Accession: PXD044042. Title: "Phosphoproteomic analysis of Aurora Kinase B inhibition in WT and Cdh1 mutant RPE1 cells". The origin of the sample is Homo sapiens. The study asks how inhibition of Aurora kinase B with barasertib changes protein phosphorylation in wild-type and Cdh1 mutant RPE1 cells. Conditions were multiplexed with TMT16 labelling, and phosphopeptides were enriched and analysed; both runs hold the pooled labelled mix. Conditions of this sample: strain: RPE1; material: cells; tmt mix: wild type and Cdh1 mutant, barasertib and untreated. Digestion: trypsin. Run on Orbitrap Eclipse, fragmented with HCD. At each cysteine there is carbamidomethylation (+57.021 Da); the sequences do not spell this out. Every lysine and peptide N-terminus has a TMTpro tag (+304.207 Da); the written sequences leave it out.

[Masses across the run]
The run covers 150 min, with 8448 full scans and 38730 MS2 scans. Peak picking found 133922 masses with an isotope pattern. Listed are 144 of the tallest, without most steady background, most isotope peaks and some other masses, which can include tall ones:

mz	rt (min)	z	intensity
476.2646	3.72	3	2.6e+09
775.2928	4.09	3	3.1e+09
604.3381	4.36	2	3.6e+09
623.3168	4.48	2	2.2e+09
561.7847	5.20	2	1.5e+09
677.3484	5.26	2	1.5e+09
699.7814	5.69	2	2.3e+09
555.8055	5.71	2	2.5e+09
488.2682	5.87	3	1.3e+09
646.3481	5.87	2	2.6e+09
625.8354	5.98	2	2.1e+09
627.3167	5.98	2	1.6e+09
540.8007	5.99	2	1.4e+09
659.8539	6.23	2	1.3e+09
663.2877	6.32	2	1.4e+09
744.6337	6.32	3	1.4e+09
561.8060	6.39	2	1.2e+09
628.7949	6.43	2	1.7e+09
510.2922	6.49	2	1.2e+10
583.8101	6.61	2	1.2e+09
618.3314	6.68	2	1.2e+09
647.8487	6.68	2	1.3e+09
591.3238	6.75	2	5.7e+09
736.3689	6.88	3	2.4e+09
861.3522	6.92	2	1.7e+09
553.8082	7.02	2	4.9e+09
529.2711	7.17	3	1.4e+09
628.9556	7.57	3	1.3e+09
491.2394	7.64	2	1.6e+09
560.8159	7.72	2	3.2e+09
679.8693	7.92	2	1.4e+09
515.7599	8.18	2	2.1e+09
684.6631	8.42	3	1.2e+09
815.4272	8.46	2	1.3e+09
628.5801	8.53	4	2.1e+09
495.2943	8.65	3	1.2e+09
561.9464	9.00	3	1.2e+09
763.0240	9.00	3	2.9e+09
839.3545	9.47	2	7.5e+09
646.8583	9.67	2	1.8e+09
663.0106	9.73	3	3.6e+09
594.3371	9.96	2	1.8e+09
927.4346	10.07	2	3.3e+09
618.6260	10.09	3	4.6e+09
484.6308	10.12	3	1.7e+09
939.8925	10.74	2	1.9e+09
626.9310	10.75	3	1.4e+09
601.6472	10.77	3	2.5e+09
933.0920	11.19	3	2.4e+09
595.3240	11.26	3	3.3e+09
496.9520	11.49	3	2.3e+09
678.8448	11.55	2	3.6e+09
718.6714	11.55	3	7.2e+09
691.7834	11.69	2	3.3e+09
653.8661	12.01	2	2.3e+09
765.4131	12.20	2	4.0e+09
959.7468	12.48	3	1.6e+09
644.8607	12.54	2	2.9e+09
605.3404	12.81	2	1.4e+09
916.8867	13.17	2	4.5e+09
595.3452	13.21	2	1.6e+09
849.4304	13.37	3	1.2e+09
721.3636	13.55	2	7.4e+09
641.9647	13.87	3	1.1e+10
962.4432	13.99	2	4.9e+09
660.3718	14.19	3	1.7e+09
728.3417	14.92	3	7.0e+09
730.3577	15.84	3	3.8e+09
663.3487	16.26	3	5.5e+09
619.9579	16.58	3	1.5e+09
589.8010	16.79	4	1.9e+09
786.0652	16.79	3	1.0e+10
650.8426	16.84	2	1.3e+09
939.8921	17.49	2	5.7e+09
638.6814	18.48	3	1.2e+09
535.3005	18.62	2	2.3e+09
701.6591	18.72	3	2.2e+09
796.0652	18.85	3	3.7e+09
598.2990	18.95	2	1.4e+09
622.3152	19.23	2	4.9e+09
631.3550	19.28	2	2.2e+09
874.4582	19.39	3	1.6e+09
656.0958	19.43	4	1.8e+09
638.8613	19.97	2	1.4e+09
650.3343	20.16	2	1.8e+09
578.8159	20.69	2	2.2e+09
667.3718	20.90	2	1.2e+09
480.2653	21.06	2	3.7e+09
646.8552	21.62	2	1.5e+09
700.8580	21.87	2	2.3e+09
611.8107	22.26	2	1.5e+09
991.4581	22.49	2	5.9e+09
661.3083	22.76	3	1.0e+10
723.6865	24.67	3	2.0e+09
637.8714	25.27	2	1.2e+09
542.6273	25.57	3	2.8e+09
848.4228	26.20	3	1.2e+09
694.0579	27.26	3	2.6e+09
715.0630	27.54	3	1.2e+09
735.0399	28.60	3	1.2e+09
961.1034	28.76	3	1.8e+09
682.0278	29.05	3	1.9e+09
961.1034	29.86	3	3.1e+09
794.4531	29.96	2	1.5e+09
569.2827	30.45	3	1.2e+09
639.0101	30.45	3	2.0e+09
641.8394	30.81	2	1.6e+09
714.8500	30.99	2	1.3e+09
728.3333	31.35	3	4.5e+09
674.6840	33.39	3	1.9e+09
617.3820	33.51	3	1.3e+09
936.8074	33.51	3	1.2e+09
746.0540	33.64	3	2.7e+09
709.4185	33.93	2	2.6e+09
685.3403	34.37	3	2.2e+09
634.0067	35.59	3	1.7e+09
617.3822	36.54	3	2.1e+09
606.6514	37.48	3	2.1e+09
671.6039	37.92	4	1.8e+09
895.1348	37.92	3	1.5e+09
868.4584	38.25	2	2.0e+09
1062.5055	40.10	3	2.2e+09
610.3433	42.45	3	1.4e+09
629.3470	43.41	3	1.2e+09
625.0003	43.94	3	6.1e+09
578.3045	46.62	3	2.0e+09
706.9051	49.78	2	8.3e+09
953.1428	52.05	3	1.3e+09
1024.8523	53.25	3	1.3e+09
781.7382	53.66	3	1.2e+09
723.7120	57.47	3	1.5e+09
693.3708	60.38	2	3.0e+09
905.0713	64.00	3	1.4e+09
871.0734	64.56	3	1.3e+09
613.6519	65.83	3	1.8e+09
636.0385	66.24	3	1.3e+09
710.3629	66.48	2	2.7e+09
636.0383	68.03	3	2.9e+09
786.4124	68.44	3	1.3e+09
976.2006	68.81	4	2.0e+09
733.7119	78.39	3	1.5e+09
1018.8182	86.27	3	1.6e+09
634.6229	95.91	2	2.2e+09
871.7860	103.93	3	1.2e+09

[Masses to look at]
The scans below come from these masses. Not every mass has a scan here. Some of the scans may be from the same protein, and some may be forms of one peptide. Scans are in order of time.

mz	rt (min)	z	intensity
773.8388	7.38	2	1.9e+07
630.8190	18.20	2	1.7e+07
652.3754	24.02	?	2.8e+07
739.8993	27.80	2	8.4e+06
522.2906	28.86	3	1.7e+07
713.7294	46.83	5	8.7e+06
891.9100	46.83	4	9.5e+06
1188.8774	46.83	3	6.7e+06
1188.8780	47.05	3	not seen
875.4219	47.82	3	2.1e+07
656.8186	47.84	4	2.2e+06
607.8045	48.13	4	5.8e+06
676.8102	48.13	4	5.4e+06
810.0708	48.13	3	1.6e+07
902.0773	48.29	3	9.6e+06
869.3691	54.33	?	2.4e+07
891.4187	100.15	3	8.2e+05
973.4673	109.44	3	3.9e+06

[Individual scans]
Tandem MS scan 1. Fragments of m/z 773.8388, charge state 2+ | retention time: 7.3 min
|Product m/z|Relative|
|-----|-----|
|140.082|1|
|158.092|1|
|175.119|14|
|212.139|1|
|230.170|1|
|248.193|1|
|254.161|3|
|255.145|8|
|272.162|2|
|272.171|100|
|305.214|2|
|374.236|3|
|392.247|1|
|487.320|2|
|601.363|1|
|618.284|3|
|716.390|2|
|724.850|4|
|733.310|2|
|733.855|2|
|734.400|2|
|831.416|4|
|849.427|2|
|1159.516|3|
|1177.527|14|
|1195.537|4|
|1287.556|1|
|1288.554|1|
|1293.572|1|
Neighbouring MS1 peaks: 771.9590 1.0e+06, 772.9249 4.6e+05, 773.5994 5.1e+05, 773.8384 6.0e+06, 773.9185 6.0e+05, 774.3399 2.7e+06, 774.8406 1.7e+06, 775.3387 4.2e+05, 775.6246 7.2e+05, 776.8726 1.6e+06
Rank 1: S[Phospho]LNDDGSSDPR (0.98)
Protein: Atrophin-1 (ATN1, P54259)
Annotation: 158.092 y1-NH3, 175.119 y1, 254.161 y2-H2O, 255.145 y2-NH3, 272.171 y2, 305.214 whole tag, 487.320 b2-H3PO4, 601.363 b3-H3PO4, 618.284 y6, 716.390 b4-H3PO4, 724.850 parent-H3PO4++, 733.310 y7, 831.416 b5-H3PO4, 1177.527 b9-H3PO4

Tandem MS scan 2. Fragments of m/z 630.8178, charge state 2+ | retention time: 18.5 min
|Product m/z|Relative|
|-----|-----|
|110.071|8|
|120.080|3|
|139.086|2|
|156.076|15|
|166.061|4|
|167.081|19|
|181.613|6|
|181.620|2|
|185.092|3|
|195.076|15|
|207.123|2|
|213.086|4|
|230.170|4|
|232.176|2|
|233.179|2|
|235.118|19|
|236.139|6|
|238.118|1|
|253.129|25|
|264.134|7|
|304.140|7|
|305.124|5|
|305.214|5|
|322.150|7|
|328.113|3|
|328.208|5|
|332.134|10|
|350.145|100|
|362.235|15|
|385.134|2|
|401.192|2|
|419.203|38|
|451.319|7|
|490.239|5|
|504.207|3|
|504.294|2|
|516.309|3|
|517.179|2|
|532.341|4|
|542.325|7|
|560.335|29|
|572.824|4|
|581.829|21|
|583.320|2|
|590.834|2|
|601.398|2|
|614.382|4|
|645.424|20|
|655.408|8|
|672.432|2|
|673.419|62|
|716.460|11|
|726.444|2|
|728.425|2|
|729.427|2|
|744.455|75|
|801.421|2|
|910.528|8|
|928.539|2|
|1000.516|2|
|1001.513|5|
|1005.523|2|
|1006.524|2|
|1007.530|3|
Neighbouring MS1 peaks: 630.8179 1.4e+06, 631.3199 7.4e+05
Rank 1: GPTLAPS[Phospho]PH (0.99)
Protein: Atrophin-1 (ATN1, P54259)
Annotation: 110.071 H immonium, 156.076 y1, 235.118 y2-H2O, 253.129 y2, 305.214 whole tag, 322.150 y3-H3PO4, 362.235 b1, 419.203 y4-H3PO4, 490.239 y5-H3PO4, 517.179 y4, 532.341 a3, 542.325 b3-H2O, 560.335 b3, 581.829 parent-H3PO4++, 645.424 a4, 655.408 b4-H2O, 673.419 b4, 716.460 a5, 726.444 b5-H2O, 744.455 b5, 801.421 y8-H3PO4, 910.528 b7-H3PO4

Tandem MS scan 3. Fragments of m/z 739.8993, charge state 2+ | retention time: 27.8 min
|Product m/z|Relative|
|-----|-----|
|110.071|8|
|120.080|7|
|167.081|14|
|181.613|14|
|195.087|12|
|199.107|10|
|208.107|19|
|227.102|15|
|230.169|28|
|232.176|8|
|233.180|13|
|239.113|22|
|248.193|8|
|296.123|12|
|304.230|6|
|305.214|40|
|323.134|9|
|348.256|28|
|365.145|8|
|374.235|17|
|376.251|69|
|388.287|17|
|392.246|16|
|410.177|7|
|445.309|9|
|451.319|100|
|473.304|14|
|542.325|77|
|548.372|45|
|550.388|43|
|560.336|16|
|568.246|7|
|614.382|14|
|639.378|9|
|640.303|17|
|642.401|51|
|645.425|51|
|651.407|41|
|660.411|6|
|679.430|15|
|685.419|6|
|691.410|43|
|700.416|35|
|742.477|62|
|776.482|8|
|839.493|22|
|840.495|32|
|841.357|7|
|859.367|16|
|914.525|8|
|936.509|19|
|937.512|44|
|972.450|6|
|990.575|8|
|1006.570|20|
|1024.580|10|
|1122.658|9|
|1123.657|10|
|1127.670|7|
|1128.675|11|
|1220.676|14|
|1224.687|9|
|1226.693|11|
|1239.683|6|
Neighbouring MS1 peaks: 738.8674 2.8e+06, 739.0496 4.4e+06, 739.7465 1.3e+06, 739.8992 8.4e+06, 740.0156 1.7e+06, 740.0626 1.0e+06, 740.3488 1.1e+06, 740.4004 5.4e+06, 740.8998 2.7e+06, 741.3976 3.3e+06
Rank 1: APS[Phospho]PGAYK (0.99)
Protein: Atrophin-1 (ATN1, P54259)
Annotation: 305.214 whole tag, 348.256 a1, 376.251 b1, 445.309 a2, 451.319 y1, 473.304 b2, 542.325 b3-H3PO4, 614.382 y2, 639.378 b4-H3PO4, 640.303 b3, 685.419 y3, 839.493 y5

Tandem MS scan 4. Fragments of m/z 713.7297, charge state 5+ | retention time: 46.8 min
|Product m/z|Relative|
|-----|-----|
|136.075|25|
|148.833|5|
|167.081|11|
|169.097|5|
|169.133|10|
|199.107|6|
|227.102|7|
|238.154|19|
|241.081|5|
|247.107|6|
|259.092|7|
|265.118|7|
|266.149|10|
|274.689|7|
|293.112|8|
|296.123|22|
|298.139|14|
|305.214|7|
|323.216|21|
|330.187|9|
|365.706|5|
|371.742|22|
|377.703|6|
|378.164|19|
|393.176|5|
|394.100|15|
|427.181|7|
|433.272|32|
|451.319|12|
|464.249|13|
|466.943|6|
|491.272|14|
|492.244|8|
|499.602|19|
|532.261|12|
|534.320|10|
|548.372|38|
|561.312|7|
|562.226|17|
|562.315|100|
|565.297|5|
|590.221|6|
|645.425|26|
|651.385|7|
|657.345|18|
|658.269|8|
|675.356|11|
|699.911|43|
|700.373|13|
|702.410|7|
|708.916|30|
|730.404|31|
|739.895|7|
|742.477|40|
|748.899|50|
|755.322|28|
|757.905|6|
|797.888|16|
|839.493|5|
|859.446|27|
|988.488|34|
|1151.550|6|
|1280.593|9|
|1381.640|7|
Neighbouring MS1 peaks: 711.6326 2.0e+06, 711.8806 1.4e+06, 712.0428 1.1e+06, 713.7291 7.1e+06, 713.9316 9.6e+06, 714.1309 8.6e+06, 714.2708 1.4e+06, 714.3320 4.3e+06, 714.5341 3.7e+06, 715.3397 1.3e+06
Rank 1: QEPAEEYETPES[Phospho]PVPPARS[Phospho]PS[Phospho]PPPK (0.85); else another sequence or form (0.15)
Protein: Atrophin-1 (ATN1, P54259)
Annotation: 136.075 Y immonium, 169.097 internal-PA, 199.107 internal-TP, 227.102 internal-EP, 241.081 internal-EE-H2O, 259.092 internal-EE, 265.118 internal-EY-CO, 266.149 internal-PPA, 274.689 y2++, 293.112 internal-EY, 298.139 internal-EPA, 305.214 whole tag, 323.216 y3++, 371.742 y4++, 394.100 internal-PES[Phospho], 427.181 internal-EPAE, 433.272 b1, 451.319 y1, 532.261 y11+++, 534.320 a2, 548.372 y2, 562.315 b2, 590.221 internal-PES[Phospho]PV, 645.425 y3, 700.373 y10-H3PO4++, 702.410 a4, 730.404 b4, 742.477 y4, 748.899 y11-H3PO4++, 797.888 y11++, 859.446 b5, 988.488 b6, 1151.550 b7, 1280.593 b8, 1381.640 b9

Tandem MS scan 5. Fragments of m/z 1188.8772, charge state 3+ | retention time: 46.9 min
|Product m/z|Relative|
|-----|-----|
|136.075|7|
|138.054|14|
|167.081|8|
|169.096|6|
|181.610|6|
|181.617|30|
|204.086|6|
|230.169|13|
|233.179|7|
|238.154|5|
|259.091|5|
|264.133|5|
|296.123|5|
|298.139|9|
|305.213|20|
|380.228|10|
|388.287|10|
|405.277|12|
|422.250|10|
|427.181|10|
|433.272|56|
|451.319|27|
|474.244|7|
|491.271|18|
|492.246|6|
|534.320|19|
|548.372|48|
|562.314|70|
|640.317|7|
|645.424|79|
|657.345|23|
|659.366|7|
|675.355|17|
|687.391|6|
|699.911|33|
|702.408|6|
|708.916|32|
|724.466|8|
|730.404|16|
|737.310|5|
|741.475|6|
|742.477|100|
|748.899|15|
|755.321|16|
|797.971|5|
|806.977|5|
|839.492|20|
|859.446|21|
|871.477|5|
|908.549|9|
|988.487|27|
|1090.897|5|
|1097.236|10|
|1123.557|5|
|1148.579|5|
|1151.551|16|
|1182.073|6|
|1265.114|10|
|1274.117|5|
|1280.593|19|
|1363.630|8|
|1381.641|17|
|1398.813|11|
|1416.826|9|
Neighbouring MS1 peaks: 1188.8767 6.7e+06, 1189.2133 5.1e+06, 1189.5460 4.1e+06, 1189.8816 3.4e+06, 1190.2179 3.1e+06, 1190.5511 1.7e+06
Same neutral mass as scan 4, at another charge and at about the same time. A modification may sit on another residue here, which would move the fragments between the two sites. The peaks in common include scan 4's b5, b6, b7, b8, y1, y2, y3 and y4.
Rank 1: QEPAEEYET[Phospho]PES[Phospho]PVPPARSPS[Phospho]PPPK (0.65); else QEPAEEYET[Phospho]PES[Phospho]PVPPARS[Phospho]PSPPPK (0.20); else QEPAEEYETPES[Phospho]PVPPARS[Phospho]PS[Phospho]PPPK (0.10)
Protein: Atrophin-1 (ATN1, P54259)
Annotation (top candidate): 136.075 Y immonium, 169.096 internal-PA, 259.091 internal-EE, 298.139 internal-EPA, 305.213 whole tag, 405.277 a1, 422.250 internal-PPAR, 427.181 internal-EPAE, 433.272 b1, 451.319 y1, 534.320 a2, 548.372 y2, 562.314 b2, 645.424 y3, 659.366 b3, 702.408 a4, 708.916 y11-H3PO4++, 724.466 y4-H2O, 730.404 b4, 742.477 y4, 748.899 y11-H2O++, 806.977 y13-H3PO4++, 859.446 b5, 908.549 y6-H3PO4, 988.487 b6, 1123.557 a7, 1151.551 b7, 1280.593 b8, 1363.630 b9-H3PO4, 1416.826 y11-H3PO4

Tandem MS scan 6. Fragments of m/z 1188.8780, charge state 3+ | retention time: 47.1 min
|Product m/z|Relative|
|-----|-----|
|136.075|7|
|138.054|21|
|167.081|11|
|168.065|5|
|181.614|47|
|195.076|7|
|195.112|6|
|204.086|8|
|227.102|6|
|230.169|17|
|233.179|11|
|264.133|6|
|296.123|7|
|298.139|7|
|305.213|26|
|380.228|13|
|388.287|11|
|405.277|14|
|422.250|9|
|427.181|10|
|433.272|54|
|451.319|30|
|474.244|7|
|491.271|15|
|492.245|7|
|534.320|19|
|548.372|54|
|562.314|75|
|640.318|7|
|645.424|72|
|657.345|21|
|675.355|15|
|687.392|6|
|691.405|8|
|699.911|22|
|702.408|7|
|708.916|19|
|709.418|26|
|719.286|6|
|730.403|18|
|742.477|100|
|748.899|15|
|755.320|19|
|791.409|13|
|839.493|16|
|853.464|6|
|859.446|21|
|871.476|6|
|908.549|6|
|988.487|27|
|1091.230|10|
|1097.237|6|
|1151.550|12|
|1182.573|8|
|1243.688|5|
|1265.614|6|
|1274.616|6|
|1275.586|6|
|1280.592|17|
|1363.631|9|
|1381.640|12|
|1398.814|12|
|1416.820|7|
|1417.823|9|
Same neutral mass as scan 4, at another charge and at about the same time. Shared peaks include that scan's b6, b7, b8, b9, y1, y2, y3 and y4.
Rank 1: QEPAEEYETPES[Phospho]PVPPARS[Phospho]PS[Phospho]PPPK (0.60); else QEPAEEYET[Phospho]PES[Phospho]PVPPARSPS[Phospho]PPPK (0.15); else QEPAEEYET[Phospho]PES[Phospho]PVPPARS[Phospho]PSPPPK (0.10); else another sequence or form (0.15)
Protein: Atrophin-1 (ATN1, P54259)
Annotation (top candidate): 136.075 Y immonium, 195.112 internal-PP, 227.102 internal-EP, 298.139 internal-EPA, 305.213 whole tag, 405.277 a1, 422.250 internal-PPAR, 427.181 internal-EPAE, 433.272 b1, 451.319 y1, 534.320 a2, 548.372 y2, 562.314 b2, 645.424 y3, 702.408 a4, 719.286 internal-PAEEYE, 730.403 b4, 742.477 y4, 748.899 y11-H3PO4++, 859.446 b5, 908.549 y6-H3PO4, 988.487 b6, 1151.550 b7, 1280.592 b8, 1363.631 b9-H2O, 1381.640 b9

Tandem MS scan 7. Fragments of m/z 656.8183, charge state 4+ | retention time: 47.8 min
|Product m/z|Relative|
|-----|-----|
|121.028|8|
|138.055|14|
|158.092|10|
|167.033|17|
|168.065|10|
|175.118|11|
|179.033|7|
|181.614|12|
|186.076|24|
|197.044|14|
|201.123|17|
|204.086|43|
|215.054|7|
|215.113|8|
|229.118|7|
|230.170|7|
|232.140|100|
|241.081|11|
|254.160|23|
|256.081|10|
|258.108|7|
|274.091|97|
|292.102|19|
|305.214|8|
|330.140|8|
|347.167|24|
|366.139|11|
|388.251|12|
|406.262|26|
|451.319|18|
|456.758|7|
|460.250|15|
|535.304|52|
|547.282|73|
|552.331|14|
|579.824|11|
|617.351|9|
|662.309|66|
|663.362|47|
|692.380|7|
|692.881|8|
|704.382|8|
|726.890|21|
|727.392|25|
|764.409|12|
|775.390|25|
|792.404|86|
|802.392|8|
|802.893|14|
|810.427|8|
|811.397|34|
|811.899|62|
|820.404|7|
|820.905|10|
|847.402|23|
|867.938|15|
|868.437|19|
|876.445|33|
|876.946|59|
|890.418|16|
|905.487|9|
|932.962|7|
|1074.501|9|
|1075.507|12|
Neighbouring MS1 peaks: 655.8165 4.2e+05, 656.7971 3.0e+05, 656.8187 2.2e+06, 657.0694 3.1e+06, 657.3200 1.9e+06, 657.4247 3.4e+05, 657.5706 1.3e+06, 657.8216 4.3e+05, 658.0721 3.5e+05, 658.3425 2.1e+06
Rank 1: TEQELPRPQS[Phospho]PSDLDSLDGR (0.99)
Protein: Atrophin-1 (ATN1, P54259)
Annotation: 158.092 y1-NH3, 175.118 y1, 201.123 internal-SL, 215.113 y2-NH3, 229.118 internal-DL, 232.140 y2, 254.160 internal-PR, 258.108 internal-EQ, 305.214 whole tag, 330.140 y3-NH3, 347.167 y3, 406.262 b1, 460.250 y4, 535.304 b2, 547.282 y5, 579.824 b7++, 662.309 y6, 663.362 b3, 692.380 b9++, 692.881 b9++ M+1, 726.890 b10-H3PO4++, 727.392 b10-H3PO4++ M+1, 764.409 a4, 775.390 y7, 792.404 b4, 811.397 y15-H3PO4++, 811.899 y15-H3PO4++ M+1, 876.445 b13-H3PO4++, 876.946 b13-H3PO4++ M+1, 890.418 y8, 905.487 b5, 1074.501 y10

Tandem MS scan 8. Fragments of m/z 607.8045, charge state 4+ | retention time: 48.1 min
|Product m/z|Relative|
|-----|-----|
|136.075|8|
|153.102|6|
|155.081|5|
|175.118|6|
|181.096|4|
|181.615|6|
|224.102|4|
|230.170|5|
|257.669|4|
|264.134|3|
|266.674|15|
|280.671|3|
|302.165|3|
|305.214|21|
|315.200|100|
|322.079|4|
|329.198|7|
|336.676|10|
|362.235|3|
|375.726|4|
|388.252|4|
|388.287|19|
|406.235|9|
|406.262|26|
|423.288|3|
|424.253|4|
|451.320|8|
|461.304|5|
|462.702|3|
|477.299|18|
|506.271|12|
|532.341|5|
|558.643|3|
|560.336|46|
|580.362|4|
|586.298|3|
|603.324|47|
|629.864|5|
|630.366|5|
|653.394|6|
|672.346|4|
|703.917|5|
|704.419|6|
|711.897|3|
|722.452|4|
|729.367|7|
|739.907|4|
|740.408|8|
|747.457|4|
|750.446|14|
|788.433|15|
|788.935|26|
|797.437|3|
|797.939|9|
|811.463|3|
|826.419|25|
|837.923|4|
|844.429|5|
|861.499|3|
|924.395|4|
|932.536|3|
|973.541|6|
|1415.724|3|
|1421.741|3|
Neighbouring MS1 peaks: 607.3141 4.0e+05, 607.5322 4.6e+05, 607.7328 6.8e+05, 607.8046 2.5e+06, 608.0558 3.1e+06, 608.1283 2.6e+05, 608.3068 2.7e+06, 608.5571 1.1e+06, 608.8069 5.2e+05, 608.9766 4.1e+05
Rank 1: TAT[Phospho]PPGYKPGS[Phospho]PPSFR (0.99)
Protein: Atrophin-1 (ATN1, P54259)
Annotation: 136.075 Y immonium, 155.081 internal-PG, 175.118 y1, 302.165 y5++, 305.214 whole tag, 322.079 internal-PGS[Phospho], 336.676 y6-H3PO4++, 406.262 b1, 462.702 y8++, 477.299 b2, 506.271 y4, 560.336 b3-H3PO4, 586.298 y5-NH3, 603.324 y5, 629.864 y9-H3PO4++, 630.366 y9-H3PO4++ M+1, 653.394 internal-GYK, 672.346 y6-H3PO4, 703.917 b8-H3PO4++, 704.419 b8-H3PO4++ M+1, 729.367 y7-H3PO4, 739.907 y11-H3PO4++, 750.446 internal-PGYK, 788.433 y12-H3PO4++, 788.935 y12-H3PO4++ M+1, 811.463 b6-H3PO4, 826.419 y8-H3PO4, 924.395 y8

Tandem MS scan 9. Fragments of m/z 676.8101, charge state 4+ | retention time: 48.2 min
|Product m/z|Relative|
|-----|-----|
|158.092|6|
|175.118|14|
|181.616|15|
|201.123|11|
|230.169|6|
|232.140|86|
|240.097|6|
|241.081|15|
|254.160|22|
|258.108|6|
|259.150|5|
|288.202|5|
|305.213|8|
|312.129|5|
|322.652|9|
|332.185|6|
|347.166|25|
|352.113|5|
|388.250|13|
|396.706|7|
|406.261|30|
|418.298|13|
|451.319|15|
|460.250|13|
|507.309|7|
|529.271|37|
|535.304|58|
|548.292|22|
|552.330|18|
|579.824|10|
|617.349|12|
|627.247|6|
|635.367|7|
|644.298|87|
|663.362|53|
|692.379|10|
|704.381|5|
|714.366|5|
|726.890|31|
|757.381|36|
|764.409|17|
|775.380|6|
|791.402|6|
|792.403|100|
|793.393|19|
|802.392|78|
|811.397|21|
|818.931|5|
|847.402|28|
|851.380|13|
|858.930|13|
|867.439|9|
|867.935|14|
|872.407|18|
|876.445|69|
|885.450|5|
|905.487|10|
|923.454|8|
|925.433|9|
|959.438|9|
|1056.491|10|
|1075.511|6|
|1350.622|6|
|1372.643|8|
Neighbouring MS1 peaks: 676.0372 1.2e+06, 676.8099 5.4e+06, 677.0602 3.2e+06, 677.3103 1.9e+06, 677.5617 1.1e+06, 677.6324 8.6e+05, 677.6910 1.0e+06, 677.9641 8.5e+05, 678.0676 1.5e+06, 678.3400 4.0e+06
Against scan 7, the neutral mass is about 79.97 Da heavier. The peaks in common include that scan's b4, b5, b7++, b9++, y1, y2, y3 and y4. Shifted by that mass: that scan's y5 to 627.247.
Rank 1: TEQELPRPQS[Phospho]PSDLDS[Phospho]LDGR (0.99)
Protein: Atrophin-1 (ATN1, P54259)
Annotation: 158.092 y1-NH3, 175.118 y1, 232.140 y2, 240.097 internal-EQ-H2O, 254.160 internal-PR, 258.108 internal-EQ, 305.213 whole tag, 322.652 y6-H3PO4++, 347.166 y3, 406.261 b1, 460.250 y4, 507.309 a2, 529.271 y5-H3PO4, 535.304 b2, 579.824 b7++, 627.247 y5, 635.367 a3, 644.298 y6-H3PO4, 663.362 b3, 692.379 b9++, 726.890 b10-H3PO4++, 757.381 y7-H3PO4, 764.409 a4, 775.380 b4-NH3, 792.403 b4, 818.931 b12-H3PO4++, 851.380 y15-H3PO4++, 872.407 y8-H3PO4, 876.445 b13-H3PO4++, 905.487 b5, 925.433 b13++, 959.438 y9-H3PO4, 1056.491 y10-H3PO4

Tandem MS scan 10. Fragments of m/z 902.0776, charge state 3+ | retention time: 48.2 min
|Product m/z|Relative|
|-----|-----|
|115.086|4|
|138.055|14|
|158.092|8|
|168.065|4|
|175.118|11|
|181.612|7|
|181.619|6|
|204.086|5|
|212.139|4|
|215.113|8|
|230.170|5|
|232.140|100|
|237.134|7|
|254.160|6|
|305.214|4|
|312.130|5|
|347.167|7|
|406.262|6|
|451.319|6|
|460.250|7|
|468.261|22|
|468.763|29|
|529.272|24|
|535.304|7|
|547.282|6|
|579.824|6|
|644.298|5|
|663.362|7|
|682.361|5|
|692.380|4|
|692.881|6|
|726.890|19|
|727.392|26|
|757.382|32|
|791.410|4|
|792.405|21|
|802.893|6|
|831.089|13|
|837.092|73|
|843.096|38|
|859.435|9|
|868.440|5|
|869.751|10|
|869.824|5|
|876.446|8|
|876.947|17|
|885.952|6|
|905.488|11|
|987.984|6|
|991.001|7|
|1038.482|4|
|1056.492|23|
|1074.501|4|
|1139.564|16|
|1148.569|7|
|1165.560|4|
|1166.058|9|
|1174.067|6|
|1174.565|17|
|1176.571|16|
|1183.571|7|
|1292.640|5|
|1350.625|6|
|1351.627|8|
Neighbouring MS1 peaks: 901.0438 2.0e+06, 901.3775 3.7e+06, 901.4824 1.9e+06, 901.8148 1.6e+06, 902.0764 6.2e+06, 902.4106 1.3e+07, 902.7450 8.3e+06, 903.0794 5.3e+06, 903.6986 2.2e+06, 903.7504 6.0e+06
The same neutral mass as scan 9, in a different charge state and at about the same time. Recurring here: that scan's b4, b5, b7++, b9++, y1, y2, y3 and y4.
Rank 1: TEQELPRPQS[Phospho]PSDLDS[Phospho]LDGR (0.99)
Protein: Atrophin-1 (ATN1, P54259)
Annotation: 158.092 y1-NH3, 175.118 y1, 215.113 y2-NH3, 232.140 y2, 305.214 whole tag, 347.167 y3, 406.262 b1, 460.250 y4, 529.272 y5-H3PO4, 535.304 b2, 579.824 b7++, 644.298 y6-H3PO4, 663.362 b3, 692.380 b9++, 692.881 b9++ M+1, 726.890 b10-H3PO4++, 727.392 b10-H3PO4++ M+1, 757.382 y7-H3PO4, 792.405 b4, 876.446 b13-H3PO4++, 905.488 b5, 1056.492 y10-H3PO4

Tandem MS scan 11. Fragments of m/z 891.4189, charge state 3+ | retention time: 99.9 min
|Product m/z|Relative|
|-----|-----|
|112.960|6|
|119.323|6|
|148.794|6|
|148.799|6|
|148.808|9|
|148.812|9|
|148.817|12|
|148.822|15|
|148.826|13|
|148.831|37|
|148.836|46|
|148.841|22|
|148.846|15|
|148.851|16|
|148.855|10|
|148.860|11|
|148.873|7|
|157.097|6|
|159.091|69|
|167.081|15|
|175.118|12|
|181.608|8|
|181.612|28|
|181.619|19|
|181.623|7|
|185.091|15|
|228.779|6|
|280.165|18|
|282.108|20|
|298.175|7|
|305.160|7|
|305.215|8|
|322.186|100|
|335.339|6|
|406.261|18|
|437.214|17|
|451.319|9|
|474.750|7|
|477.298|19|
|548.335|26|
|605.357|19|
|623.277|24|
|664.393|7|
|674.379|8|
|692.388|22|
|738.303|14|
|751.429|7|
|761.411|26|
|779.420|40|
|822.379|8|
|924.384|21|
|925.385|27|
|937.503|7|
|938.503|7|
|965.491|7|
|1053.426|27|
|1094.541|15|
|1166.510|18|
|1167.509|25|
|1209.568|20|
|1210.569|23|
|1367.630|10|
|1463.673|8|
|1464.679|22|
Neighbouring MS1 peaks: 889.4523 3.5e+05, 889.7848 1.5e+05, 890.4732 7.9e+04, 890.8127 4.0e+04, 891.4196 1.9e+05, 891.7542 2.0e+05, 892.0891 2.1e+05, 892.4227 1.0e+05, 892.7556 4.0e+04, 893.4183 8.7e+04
Rank 1: TAAGSSWEDPSLLEWDADDFR (0.99)
Protein: RNA-binding protein 42 (RBM42, Q9BTD8)
Annotation: 157.097 internal-PS-CO, 159.091 W immonium, 167.081 internal-PS-H2O, 175.118 y1, 185.091 internal-PS, 280.165 internal-PSL-H2O, 298.175 internal-PSL, 305.160 y2-NH3, 305.215 whole tag, 322.186 y2, 406.261 b1, 437.214 y3, 477.298 b2, 548.335 b3, 605.357 b4, 623.277 y5, 664.393 a5, 674.379 b5-H2O, 692.388 b5, 738.303 y6, 751.429 a6, 761.411 b6-H2O, 779.420 b6, 924.384 y7, 937.503 a7, 938.503 a7 M+1, 965.491 b7, 1053.426 y8, 1094.541 b8, 1166.510 y9, 1167.509 y9 M+1, 1209.568 b9, 1210.569 b9 M+1, 1463.673 y12

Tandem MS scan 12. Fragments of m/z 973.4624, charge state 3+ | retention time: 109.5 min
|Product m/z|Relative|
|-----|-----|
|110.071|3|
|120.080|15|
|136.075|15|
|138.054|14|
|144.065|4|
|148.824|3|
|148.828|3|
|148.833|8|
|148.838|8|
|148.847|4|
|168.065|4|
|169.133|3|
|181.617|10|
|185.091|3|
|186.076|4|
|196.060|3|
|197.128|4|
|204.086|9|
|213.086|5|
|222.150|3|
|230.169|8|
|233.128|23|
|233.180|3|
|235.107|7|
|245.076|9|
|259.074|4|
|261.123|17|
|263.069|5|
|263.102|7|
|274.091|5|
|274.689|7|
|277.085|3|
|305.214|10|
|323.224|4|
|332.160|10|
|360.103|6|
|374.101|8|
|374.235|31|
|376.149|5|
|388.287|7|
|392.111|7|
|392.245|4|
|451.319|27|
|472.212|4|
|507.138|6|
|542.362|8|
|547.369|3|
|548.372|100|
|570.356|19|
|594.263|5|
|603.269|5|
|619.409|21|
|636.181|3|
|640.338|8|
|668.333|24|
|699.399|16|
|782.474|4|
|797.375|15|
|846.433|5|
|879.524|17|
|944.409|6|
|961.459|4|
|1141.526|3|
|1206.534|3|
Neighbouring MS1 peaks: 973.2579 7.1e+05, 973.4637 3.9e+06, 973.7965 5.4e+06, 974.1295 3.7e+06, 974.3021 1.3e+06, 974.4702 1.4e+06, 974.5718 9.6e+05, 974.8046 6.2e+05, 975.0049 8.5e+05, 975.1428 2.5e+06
Rank 1: S[Phospho]PVEM[Oxidation]DEDFDVIFDPYAPK (0.99)
Protein: Supervillin (SVIL, O95425)
Annotation: 120.080 F immonium, 136.075 Y immonium, 169.133 internal-PV-CO, 185.091 internal-DP-CO, 197.128 internal-PV, 213.086 internal-DP, 233.128 internal-PY-CO, 235.107 internal-YA, 245.076 internal-DE, 259.074 internal-EM[Oxidation]-H2O, 261.123 internal-PY, 263.069 internal-M[Oxidation]D, 263.102 internal-DF, 274.689 y2++, 277.085 internal-EM[Oxidation], 305.214 whole tag, 332.160 internal-PYA, 360.103 internal-DED, 374.101 internal-EM[Oxidation]D-H2O, 376.149 internal-DPY, 392.111 internal-EM[Oxidation]D, 451.319 y1, 472.212 b1, 507.138 internal-M[Oxidation]DED, 548.372 y2, 570.356 b3-H3PO4, 619.409 y3, 640.338 a3, 668.333 b3, 699.399 b4-H3PO4, 782.474 y4, 797.375 b4, 846.433 b5-H3PO4, 879.524 y5, 944.409 b5, 961.459 b6-H3PO4

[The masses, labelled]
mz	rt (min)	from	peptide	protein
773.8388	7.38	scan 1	S[Phospho]LNDDGSSDPR	ATN1
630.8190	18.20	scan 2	GPTLAPS[Phospho]PH	ATN1
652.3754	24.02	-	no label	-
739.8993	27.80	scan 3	APS[Phospho]PGAYK	ATN1
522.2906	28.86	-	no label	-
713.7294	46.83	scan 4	QEPAEEYETPES[Phospho]PVPPARS[Phospho]PS[Phospho]PPPK	ATN1
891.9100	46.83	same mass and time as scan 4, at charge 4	QEPAEEYETPES[Phospho]PVPPARS[Phospho]PS[Phospho]PPPK	ATN1
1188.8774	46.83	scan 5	QEPAEEYET[Phospho]PES[Phospho]PVPPARSPS[Phospho]PPPK (site uncertain)	ATN1
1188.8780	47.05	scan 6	QEPAEEYETPES[Phospho]PVPPARS[Phospho]PS[Phospho]PPPK (site uncertain)	ATN1
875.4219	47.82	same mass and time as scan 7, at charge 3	TEQELPRPQS[Phospho]PSDLDSLDGR	ATN1
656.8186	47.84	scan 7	TEQELPRPQS[Phospho]PSDLDSLDGR	ATN1
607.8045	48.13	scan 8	TAT[Phospho]PPGYKPGS[Phospho]PPSFR	ATN1
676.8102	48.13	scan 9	TEQELPRPQS[Phospho]PSDLDS[Phospho]LDGR	ATN1
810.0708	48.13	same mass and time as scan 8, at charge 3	TAT[Phospho]PPGYKPGS[Phospho]PPSFR	ATN1
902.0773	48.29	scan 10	TEQELPRPQS[Phospho]PSDLDS[Phospho]LDGR	ATN1
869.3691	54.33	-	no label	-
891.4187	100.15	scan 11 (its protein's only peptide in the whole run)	TAAGSSWEDPSLLEWDADDFR	RBM42 (rests on one peptide)
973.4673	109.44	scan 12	S[Phospho]PVEM[Oxidation]DEDFDVIFDPYAPK	SVIL

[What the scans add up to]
- Scans 1, 2, 3, 4, 5, 6, 7, 8, 9 and 10: 6 peptides of Atrophin-1 (ATN1, P54259). These scans cover residues 92-122, 349-357, 643-666 and 728-752 of its 1190 residues.